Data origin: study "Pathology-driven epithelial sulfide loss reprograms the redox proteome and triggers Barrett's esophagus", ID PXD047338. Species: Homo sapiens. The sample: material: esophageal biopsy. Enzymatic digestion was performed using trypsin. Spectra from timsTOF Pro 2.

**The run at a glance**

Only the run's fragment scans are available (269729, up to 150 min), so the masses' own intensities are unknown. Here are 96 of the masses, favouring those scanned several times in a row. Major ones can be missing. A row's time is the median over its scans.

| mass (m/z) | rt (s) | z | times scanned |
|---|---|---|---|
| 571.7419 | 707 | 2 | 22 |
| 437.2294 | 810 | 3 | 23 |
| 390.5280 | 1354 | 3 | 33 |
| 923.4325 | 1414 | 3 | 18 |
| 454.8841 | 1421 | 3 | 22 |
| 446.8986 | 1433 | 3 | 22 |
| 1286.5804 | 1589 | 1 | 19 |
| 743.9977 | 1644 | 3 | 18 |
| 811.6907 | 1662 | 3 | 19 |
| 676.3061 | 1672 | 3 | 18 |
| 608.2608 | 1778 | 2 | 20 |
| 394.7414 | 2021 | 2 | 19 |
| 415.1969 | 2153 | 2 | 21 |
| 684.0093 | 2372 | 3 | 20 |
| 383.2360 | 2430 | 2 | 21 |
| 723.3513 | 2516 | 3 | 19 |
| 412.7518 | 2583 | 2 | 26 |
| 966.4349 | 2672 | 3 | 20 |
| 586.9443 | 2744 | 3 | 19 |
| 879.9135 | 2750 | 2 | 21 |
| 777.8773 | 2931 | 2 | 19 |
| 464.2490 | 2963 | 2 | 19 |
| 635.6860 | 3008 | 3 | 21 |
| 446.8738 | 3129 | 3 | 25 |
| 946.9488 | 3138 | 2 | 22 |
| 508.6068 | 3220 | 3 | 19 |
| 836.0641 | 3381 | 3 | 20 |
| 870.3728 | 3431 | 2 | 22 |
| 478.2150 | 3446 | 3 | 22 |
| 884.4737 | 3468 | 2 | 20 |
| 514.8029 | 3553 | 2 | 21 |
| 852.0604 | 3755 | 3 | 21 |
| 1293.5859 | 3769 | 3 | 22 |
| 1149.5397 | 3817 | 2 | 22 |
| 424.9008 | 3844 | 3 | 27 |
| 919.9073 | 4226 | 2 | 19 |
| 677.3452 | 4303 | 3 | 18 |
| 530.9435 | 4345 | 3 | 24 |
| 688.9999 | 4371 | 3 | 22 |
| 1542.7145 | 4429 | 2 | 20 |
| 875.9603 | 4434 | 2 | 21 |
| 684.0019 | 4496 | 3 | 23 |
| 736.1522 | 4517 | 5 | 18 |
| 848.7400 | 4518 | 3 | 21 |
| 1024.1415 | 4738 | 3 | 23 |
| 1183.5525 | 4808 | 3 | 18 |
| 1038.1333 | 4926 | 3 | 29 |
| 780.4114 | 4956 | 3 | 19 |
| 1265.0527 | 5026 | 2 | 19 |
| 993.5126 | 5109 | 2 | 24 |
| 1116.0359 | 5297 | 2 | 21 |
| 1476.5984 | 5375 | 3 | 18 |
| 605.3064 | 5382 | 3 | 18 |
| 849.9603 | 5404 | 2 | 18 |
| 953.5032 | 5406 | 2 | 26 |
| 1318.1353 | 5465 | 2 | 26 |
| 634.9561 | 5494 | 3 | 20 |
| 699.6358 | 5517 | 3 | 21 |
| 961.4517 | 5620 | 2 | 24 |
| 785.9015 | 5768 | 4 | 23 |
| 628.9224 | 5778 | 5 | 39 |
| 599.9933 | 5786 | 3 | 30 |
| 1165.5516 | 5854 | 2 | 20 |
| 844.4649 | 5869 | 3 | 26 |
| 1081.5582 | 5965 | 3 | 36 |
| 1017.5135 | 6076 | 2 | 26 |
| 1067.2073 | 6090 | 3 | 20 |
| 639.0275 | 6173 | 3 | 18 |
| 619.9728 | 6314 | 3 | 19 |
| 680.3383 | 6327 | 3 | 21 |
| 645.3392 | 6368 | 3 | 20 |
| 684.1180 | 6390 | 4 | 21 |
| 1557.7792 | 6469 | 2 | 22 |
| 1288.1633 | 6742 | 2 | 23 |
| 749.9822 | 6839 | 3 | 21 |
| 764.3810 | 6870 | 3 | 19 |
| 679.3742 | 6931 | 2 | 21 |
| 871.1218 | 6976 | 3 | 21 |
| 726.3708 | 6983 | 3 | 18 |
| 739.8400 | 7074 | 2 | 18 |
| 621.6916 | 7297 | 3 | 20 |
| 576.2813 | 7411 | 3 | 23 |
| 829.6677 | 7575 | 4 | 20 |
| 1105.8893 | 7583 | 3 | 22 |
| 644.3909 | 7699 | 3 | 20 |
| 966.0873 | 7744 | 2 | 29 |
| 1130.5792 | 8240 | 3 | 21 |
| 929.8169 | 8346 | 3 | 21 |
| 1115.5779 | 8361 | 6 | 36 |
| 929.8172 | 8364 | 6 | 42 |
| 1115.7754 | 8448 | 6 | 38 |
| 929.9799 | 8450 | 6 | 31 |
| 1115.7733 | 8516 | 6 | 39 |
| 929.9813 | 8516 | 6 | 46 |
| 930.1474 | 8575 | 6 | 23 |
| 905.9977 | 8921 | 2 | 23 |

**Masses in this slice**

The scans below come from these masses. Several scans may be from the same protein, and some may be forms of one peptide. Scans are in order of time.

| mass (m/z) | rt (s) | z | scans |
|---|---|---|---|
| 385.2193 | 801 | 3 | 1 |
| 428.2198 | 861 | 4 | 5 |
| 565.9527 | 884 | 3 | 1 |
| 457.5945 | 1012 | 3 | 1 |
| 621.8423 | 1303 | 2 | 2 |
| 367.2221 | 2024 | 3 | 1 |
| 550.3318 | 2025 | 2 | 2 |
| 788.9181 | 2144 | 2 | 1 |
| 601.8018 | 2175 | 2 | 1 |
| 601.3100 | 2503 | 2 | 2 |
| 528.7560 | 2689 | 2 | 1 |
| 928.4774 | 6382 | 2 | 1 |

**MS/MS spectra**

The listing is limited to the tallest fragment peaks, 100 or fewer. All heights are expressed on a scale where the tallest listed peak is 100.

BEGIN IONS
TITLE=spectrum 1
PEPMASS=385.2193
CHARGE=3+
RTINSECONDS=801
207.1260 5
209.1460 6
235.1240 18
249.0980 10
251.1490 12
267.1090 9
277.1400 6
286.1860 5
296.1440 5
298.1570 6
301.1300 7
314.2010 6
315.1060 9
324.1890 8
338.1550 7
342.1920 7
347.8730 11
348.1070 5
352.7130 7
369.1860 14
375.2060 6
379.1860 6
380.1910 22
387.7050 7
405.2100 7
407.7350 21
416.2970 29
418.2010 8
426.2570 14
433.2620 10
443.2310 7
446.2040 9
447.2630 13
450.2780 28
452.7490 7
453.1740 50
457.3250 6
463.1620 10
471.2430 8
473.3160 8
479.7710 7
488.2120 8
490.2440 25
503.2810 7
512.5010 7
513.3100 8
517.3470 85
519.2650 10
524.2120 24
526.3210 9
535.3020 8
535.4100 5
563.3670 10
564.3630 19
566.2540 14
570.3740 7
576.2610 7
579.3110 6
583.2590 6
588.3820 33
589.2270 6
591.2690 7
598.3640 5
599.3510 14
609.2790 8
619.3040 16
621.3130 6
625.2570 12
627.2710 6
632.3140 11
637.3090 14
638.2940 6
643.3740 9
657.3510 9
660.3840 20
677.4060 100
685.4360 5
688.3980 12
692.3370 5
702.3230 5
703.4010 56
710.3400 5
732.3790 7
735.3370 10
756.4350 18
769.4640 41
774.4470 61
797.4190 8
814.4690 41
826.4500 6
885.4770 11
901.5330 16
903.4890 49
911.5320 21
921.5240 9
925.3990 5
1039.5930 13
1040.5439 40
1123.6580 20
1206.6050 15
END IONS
ID: LHEADATLKR, very likely
Protein: Golgin subfamily A member 5 (GOLGA5, Q8TBA6)
Peaks accounted for:
m/z 416.2970: y3
m/z 517.3470: y4
m/z 588.3820: y5
m/z 703.4010: y6
m/z 774.4470: y7
m/z 903.4890: y8
m/z 1040.5439: y9
m/z 251.1490: b2
m/z 380.1910: b3
m/z 566.2540: b5
m/z 286.1860: y2-NH3
m/z 570.3740: y5-H2O
m/z 756.4350: y7-H2O
m/z 885.4770: y8-H2O
m/z 453.1740: internal-HEAD
Probable co-eluting peptide: DKPHNIFKR/3 at m/z 385.55, with y3 450.2780, y4 563.3670, y5 677.4060, y6 814.4690

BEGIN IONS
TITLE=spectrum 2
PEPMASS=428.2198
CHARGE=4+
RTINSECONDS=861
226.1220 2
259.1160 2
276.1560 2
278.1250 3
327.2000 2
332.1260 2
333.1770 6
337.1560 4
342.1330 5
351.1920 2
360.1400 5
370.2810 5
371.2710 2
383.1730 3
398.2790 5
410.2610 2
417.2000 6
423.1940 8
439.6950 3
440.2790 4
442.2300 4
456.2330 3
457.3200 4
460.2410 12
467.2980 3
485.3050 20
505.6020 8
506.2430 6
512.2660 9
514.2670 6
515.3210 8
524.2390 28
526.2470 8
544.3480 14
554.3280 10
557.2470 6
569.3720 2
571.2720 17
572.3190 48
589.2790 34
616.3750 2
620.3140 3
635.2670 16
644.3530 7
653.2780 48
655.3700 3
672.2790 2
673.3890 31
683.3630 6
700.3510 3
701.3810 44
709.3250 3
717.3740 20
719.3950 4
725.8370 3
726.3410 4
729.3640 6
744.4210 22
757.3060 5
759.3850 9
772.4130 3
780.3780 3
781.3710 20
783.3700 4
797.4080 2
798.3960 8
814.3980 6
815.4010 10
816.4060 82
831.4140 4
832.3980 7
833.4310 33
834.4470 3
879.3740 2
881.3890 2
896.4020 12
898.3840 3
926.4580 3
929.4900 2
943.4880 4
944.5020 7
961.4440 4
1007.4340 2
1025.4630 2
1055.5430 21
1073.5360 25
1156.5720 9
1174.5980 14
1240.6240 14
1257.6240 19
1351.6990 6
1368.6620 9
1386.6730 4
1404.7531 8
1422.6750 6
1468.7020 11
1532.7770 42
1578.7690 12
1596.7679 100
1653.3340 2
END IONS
ID: LGGK[+42.0470]LSSEDKETM[+15.9949]EK, very likely
Protein: Endoplasmic reticulum chaperone BiP (HSPA5, P11021)
Peaks accounted for:
m/z 276.1560: y2
m/z 423.1940: y3
m/z 524.2390: y4
m/z 653.2780: y5
m/z 781.3710: y6
m/z 896.4020: y7
m/z 1025.4630: y8
m/z 1596.7679: y14
m/z 398.2790: b4
m/z 929.4900: b9
m/z 644.3530: b12^2+
m/z 460.2410: y4-CH4SO
m/z 589.2790: y5-CH4SO
m/z 635.2670: y5-H2O
m/z 717.3740: y6-CH4SO
m/z 879.3740: y7-NH3
m/z 439.6950: y7-H2O^2+
m/z 961.4440: y8-CH4SO
m/z 1007.4340: y8-H2O
m/z 1532.7770: y14-CH4SO
m/z 1578.7690: y14-H2O
m/z 370.2810: a4
m/z 417.2000: internal-LSSE

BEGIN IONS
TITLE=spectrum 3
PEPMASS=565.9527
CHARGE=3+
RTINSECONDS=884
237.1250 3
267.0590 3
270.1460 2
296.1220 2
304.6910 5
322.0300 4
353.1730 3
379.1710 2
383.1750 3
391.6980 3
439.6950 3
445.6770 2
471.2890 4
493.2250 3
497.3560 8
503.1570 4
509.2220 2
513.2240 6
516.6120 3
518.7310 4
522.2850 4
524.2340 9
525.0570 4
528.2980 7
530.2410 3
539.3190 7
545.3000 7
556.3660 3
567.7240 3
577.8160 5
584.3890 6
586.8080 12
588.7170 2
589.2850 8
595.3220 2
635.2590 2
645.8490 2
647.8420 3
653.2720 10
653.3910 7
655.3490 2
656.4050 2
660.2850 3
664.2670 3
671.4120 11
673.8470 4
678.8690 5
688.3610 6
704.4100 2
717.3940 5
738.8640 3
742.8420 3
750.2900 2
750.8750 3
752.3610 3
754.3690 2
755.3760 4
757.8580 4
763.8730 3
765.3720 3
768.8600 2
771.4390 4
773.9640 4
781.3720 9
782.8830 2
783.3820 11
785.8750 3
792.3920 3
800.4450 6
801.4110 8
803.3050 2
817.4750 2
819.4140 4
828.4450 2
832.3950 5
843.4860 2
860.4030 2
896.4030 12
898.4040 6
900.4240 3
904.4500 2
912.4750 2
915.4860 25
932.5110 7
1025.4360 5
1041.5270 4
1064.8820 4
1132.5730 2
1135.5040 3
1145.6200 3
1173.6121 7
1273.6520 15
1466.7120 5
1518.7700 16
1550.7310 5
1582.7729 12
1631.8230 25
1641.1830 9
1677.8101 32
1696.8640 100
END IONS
Relative to scan 2, this peptide measures about 14.01 Da lighter. Shared peaks include scan 2's y4, y5, y6 and y7. Shifted by that mass: scan 2's b9 to 915.4860, y14 to 1582.7729.
ID: LGGK[+28.0313]LSSEDKETM[+15.9949]EK, likely
Protein: Endoplasmic reticulum chaperone BiP (HSPA5, P11021), if the peptide is right
Peaks accounted for:
m/z 524.2340: y4
m/z 653.2720: y5
m/z 781.3720: y6
m/z 896.4030: y7
m/z 1025.4360: y8
m/z 513.2240: y8^2+
m/z 1582.7729: y14
m/z 671.4120: b7
m/z 800.4450: b8
m/z 915.4860: b9
m/z 522.2850: b10^2+
m/z 586.8080: b11^2+
m/z 1273.6520: b12
m/z 635.2590: y5-H2O
m/z 832.3950: y7-CH4SO
m/z 439.6950: y7-H2O^2+
m/z 1135.5040: y10-CH4SO
m/z 754.3690: y13-H2O^2+
m/z 782.8830: y14-H2O^2+
m/z 783.3820: y14-NH3^2+
m/z 653.3910: b7-H2O

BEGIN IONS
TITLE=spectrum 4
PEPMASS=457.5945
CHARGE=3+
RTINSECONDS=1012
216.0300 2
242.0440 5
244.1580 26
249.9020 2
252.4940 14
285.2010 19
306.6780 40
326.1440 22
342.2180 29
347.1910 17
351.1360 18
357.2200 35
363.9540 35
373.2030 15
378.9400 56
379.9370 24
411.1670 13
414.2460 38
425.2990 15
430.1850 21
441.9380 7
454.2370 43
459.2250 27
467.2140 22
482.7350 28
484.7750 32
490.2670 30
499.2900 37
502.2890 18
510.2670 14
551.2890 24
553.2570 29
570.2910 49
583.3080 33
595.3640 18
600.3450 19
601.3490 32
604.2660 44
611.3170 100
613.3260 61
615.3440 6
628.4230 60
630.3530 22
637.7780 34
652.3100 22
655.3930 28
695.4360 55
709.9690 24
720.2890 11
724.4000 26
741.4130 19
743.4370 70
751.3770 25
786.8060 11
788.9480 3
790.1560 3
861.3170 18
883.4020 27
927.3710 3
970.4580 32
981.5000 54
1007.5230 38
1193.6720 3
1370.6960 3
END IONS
ID: KRVDELQQQVK, very likely
Protein: Golgin subfamily A member 5 (GOLGA5, Q8TBA6)
Peaks accounted for:
m/z 502.2890: y4
m/z 630.3530: y5
m/z 743.4370: y6
m/z 285.2010: b2
m/z 499.2900: b4
m/z 741.4130: b6
m/z 357.2200: y3-NH3
m/z 613.3260: y5-NH3
m/z 970.4580: y8-NH3
m/z 611.3170: b5-NH3
m/z 724.4000: b6-NH3
m/z 490.2670: b8-H2O^2+

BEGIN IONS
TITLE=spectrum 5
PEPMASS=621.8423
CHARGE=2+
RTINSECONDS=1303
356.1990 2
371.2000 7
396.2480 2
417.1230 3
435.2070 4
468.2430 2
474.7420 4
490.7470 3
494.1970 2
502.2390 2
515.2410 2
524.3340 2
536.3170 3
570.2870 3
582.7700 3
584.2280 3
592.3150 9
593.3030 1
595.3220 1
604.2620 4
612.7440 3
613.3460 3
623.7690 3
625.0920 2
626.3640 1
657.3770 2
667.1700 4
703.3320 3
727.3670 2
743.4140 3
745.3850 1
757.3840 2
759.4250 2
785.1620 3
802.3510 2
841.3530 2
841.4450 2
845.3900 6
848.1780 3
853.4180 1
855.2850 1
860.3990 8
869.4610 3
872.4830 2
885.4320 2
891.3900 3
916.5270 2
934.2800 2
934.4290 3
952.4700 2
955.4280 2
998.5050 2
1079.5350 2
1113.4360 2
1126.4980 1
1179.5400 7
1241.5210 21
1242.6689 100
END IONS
ID: RVDELQQQVK, toss-up
Protein: Golgin subfamily A member 5 (GOLGA5, Q8TBA6), if the peptide is right
Peaks accounted for:
m/z 872.4830: y7
m/z 371.2000: b3
m/z 869.4610: b7
m/z 595.3220: b5-H2O
m/z 490.7470: b8-NH3^2+
m/z 1079.5350: b9-NH3

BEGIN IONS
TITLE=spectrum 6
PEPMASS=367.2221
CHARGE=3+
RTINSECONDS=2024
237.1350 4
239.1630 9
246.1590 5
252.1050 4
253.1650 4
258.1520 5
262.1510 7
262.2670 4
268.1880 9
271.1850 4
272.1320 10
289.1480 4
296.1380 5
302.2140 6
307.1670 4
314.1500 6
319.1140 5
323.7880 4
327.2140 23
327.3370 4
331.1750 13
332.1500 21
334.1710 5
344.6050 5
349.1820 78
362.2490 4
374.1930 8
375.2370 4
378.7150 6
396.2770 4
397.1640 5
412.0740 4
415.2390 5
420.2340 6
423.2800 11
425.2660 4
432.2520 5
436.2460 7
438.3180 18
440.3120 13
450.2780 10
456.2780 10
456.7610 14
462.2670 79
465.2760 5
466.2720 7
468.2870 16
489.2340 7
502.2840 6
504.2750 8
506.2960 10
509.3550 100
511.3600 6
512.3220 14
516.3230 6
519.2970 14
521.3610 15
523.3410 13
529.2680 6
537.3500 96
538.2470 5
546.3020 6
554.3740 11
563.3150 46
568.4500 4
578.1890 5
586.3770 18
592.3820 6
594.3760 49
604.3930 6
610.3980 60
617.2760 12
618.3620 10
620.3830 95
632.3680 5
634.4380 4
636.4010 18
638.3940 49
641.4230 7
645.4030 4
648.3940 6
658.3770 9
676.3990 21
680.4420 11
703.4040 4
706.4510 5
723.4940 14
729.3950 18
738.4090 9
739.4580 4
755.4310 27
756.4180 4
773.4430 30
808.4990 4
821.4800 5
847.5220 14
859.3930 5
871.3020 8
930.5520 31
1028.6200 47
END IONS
ID: AVRPLTLSSR, near certain
Protein: Kallikrein-11 (KLK11, Q9UBX7)
Peaks accounted for:
m/z 262.1510: y2
m/z 349.1820: y3
m/z 462.2670: y4
m/z 563.3150: y5
m/z 676.3990: y6
m/z 465.2760: y8^2+
m/z 1028.6200: y9
m/z 327.2140: b3
m/z 537.3500: b5
m/z 638.3940: b6
m/z 331.1750: y3-H2O
m/z 756.4180: y7-NH3
m/z 378.7150: y7-NH3^2+
m/z 456.2780: y8-H2O^2+
m/z 506.2960: y9-NH3^2+
m/z 620.3830: b6-H2O
m/z 821.4800: b8-NH3
m/z 509.3550: a5

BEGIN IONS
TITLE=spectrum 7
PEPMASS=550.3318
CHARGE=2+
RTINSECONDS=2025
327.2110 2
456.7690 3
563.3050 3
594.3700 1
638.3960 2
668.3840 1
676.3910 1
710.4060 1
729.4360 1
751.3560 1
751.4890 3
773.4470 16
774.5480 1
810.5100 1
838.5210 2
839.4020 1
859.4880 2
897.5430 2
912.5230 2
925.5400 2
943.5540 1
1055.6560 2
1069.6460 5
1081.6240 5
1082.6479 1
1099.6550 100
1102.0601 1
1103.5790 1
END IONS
The same neutral mass as scan 6, at another charge and at about the same time. Shared peaks include that scan's b3, b6, y5 and y6.
ID: AVRPLTLSSR, near certain
Protein: Kallikrein-11 (KLK11, Q9UBX7)
Peaks accounted for:
m/z 563.3050: y5
m/z 676.3910: y6
m/z 773.4470: y7
m/z 327.2110: b3
m/z 638.3960: b6
m/z 751.4890: b7
m/z 838.5210: b8
m/z 925.5400: b9
m/z 912.5230: y8-NH3
m/z 456.7690: y8-NH3^2+
m/z 810.5100: a8
m/z 897.5430: a9
m/z 1099.6550: prec

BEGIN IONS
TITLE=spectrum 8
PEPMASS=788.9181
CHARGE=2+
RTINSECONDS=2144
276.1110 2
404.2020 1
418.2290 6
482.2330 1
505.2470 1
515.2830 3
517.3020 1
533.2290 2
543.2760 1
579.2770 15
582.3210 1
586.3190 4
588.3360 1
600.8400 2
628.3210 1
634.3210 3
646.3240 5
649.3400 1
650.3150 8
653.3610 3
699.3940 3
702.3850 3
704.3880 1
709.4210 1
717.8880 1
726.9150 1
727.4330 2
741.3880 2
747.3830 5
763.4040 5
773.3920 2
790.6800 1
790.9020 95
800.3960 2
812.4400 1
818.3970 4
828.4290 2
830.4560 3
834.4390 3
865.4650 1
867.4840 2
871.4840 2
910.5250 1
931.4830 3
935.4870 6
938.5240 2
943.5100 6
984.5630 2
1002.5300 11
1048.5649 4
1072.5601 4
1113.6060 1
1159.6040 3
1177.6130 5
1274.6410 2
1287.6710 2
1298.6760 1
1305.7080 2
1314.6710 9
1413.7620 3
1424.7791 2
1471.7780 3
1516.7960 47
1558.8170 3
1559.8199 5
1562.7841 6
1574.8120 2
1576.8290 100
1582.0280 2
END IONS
ID: M[+15.9949]QKEITALAPSIMK, very likely
Protein: Putative beta-actin-like protein 3 (POTEKP, Q9BYX7)
Peaks accounted for:
m/z 404.2020: b3
m/z 533.2290: b4
m/z 646.3240: b5
m/z 747.3830: b6
m/z 818.3970: b7
m/z 931.4830: b8
m/z 1002.5300: b9
m/z 582.3210: b5-CH4SO
m/z 628.3210: b5-H2O
m/z 800.3960: b7-H2O
m/z 505.2470: a4

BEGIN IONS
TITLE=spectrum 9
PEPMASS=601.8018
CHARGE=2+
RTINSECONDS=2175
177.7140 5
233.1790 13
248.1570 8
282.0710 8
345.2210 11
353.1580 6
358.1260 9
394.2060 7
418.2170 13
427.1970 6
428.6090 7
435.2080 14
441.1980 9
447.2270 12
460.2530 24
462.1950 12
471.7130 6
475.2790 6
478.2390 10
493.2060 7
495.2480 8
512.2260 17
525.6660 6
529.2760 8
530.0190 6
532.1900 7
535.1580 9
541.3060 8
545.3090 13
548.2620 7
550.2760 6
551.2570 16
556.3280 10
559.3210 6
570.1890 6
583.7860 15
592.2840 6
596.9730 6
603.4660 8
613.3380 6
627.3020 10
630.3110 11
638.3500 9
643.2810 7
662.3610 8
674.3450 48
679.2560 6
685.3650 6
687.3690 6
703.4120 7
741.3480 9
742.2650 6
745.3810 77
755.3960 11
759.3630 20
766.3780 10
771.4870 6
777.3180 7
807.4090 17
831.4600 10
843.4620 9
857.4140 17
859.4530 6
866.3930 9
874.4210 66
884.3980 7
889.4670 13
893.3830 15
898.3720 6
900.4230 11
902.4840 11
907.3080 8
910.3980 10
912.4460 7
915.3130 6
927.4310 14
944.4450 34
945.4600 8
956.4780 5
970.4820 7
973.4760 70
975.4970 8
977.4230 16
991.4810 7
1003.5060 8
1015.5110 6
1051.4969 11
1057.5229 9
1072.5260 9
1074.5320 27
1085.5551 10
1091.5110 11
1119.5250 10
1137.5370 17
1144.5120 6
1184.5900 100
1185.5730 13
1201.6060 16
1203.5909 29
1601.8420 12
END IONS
ID: QTVEADVN[+0.9840]GLR, very likely
Protein: Keratin, type I cytoskeletal 16 (KRT16, P08779) (or a close relative), a common contaminant
Peaks accounted for:
m/z 345.2210: y3
m/z 460.2530: y4
m/z 559.3210: y5
m/z 674.3450: y6
m/z 745.3810: y7
m/z 874.4210: y8
m/z 973.4760: y9
m/z 1074.5320: y10
m/z 857.4140: y8-NH3
m/z 956.4780: y9-NH3
m/z 478.2390: y9-H2O^2+
m/z 1057.5229: y10-NH3
m/z 441.1980: b4-NH3
m/z 512.2260: b5-NH3
m/z 898.3720: b9-NH3

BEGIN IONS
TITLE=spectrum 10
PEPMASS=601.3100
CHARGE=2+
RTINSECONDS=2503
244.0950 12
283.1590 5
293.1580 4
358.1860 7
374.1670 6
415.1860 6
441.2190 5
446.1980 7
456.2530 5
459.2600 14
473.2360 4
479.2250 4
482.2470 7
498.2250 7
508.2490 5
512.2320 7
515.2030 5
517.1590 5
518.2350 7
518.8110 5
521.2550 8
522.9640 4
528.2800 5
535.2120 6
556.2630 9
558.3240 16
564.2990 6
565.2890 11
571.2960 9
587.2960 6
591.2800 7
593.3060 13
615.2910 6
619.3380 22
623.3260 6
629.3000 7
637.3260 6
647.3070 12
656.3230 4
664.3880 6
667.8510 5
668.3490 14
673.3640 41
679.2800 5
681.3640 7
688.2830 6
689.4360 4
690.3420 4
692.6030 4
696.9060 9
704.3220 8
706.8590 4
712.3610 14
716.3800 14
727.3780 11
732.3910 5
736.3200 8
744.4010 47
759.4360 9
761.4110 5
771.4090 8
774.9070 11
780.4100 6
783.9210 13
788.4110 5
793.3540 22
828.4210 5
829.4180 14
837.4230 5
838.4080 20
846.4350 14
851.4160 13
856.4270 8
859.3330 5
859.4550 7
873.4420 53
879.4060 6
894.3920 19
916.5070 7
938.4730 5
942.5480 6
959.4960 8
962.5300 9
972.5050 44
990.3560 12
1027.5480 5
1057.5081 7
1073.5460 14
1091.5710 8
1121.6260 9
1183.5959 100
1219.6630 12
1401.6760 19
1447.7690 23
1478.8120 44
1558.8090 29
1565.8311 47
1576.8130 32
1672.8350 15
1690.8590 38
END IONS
Compared with scan 9, the neutral mass is about 0.98 Da lighter. Moved by the same mass: scan 9's y4 to 459.2600, y6 to 673.3640, y7 to 744.4010, y8 to 873.4420, y9 to 972.5050.
ID: QTVEADVNGLR, near certain
Protein: Keratin, type I cytoskeletal 16 (KRT16, P08779) (or a close relative), a common contaminant
Peaks accounted for:
m/z 459.2600: y4
m/z 673.3640: y6
m/z 744.4010: y7
m/z 873.4420: y8
m/z 972.5050: y9
m/z 1073.5460: y10
m/z 727.3780: y7-NH3
m/z 856.4270: y8-NH3
m/z 528.2800: y10-H2O^2+
m/z 512.2320: b5-NH3
Probable co-eluting peptide: LNEIDKESQKPFEVK/3 at m/z 601.99, with y8 962.5300, b9 1057.5081, y9 1091.5710, y10 1219.6630, y12 1447.7690, y13 1576.8130, y14 1690.8590

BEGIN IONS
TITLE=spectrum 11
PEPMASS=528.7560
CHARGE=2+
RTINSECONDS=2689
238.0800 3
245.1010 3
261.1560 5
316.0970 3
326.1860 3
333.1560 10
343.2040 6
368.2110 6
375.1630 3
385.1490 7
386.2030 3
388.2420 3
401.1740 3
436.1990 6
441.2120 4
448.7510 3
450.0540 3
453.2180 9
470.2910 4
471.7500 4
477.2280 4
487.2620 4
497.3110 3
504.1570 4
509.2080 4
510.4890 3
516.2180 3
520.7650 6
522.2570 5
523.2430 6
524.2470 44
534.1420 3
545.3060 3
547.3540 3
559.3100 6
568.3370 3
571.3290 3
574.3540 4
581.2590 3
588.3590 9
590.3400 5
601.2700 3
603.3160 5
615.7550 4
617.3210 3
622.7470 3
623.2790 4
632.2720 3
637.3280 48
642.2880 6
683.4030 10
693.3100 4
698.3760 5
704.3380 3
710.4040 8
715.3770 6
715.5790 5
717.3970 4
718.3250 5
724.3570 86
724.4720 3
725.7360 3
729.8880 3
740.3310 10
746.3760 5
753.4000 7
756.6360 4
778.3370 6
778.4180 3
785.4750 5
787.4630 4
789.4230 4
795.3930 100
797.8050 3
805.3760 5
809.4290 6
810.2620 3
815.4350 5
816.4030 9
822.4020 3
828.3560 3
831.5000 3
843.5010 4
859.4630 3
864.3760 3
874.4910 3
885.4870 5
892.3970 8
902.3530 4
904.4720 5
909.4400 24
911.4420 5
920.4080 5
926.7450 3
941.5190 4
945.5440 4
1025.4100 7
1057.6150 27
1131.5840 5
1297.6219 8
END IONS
ID: FNASIAYDR, near certain
Protein: Argininosuccinate lyase (ASL, P04424)
Peaks accounted for:
m/z 453.2180: y3
m/z 524.2470: y4
m/z 637.3280: y5
m/z 724.3570: y6
m/z 795.3930: y7
m/z 909.4400: y8
m/z 333.1560: b3
m/z 864.3760: b8-H2O
m/z 386.2030: internal-NASI

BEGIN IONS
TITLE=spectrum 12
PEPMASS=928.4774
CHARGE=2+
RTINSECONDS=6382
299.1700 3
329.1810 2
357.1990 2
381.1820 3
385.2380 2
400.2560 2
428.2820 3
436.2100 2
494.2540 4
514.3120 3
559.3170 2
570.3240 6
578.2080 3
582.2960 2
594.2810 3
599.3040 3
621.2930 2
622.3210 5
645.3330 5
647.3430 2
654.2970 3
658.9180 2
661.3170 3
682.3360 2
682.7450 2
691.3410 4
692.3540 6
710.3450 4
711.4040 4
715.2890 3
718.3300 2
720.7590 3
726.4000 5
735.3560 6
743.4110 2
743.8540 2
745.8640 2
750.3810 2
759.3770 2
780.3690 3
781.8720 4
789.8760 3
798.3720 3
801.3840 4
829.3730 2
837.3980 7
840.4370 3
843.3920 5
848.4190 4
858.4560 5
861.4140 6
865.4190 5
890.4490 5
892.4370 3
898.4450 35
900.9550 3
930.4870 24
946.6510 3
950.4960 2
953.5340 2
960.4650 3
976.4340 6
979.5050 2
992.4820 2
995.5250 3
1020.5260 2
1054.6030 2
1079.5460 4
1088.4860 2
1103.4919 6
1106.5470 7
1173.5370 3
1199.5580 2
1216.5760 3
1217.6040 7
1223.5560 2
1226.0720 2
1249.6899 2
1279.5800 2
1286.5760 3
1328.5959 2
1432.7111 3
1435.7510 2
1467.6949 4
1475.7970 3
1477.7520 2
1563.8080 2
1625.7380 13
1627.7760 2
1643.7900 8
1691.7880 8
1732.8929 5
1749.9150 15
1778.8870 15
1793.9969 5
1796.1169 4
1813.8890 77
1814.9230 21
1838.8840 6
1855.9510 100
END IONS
ID: VLQGLEIELQSQLSM[+15.9949]K with an aluminium ion in place of three protons (+23.958 Da); the site is not settled, toss-up
Protein: Keratin, type I cytoskeletal 16 (KRT16, P08779) (or a close relative), a common contaminant, if the peptide is right
Peaks accounted for:
m/z 381.1820: y3
m/z 622.3210: y5
m/z 837.3980: y7
m/z 950.4960: y8
m/z 1103.4919: y9
m/z 1216.5760: y10
m/z 1643.7900: y14
m/z 691.3410: y6-H2O
m/z 1199.5580: y10-NH3
m/z 1328.5959: y11-NH3
m/z 1217.6040: b11-NH3

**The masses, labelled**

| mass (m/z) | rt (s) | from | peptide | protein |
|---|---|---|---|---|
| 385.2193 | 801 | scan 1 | LHEADATLKR | GOLGA5 |
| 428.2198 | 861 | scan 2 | LGGK[+42.0470]LSSEDKETM[+15.9949]EK | HSPA5 |
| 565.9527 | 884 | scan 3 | LGGK[+28.0313]LSSEDKETM[+15.9949]EK (uncertain) | HSPA5, if the peptide is right |
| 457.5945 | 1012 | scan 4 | KRVDELQQQVK | GOLGA5 |
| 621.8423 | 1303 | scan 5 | RVDELQQQVK (uncertain) | GOLGA5, if the peptide is right |
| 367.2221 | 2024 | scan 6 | AVRPLTLSSR | KLK11 |
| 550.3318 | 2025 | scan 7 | AVRPLTLSSR | KLK11 |
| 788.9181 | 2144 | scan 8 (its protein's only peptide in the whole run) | M[+15.9949]QKEITALAPSIMK | POTEKP (rests on one peptide) |
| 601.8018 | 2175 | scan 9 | QTVEADVN[+0.9840]GLR | KRT16 (or a close relative), a contaminant |
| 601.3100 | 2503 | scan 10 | QTVEADVNGLR | KRT16 (or a close relative), a contaminant |
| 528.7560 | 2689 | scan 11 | FNASIAYDR | ASL |
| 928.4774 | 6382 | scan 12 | VLQGLEIELQSQLSM[+15.9949]K with an aluminium ion in place of three protons (+23.958 Da); the site is not settled (only a guess) | KRT16 (or a close relative), a contaminant, if the peptide is right |

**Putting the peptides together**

- Scans 1 and 4: 2 peptides of Golgin subfamily A member 5 (GOLGA5, Q8TBA6). These scans cover residues 354-363 and 405-415 of its 731 residues. Scan 5 may belong here too.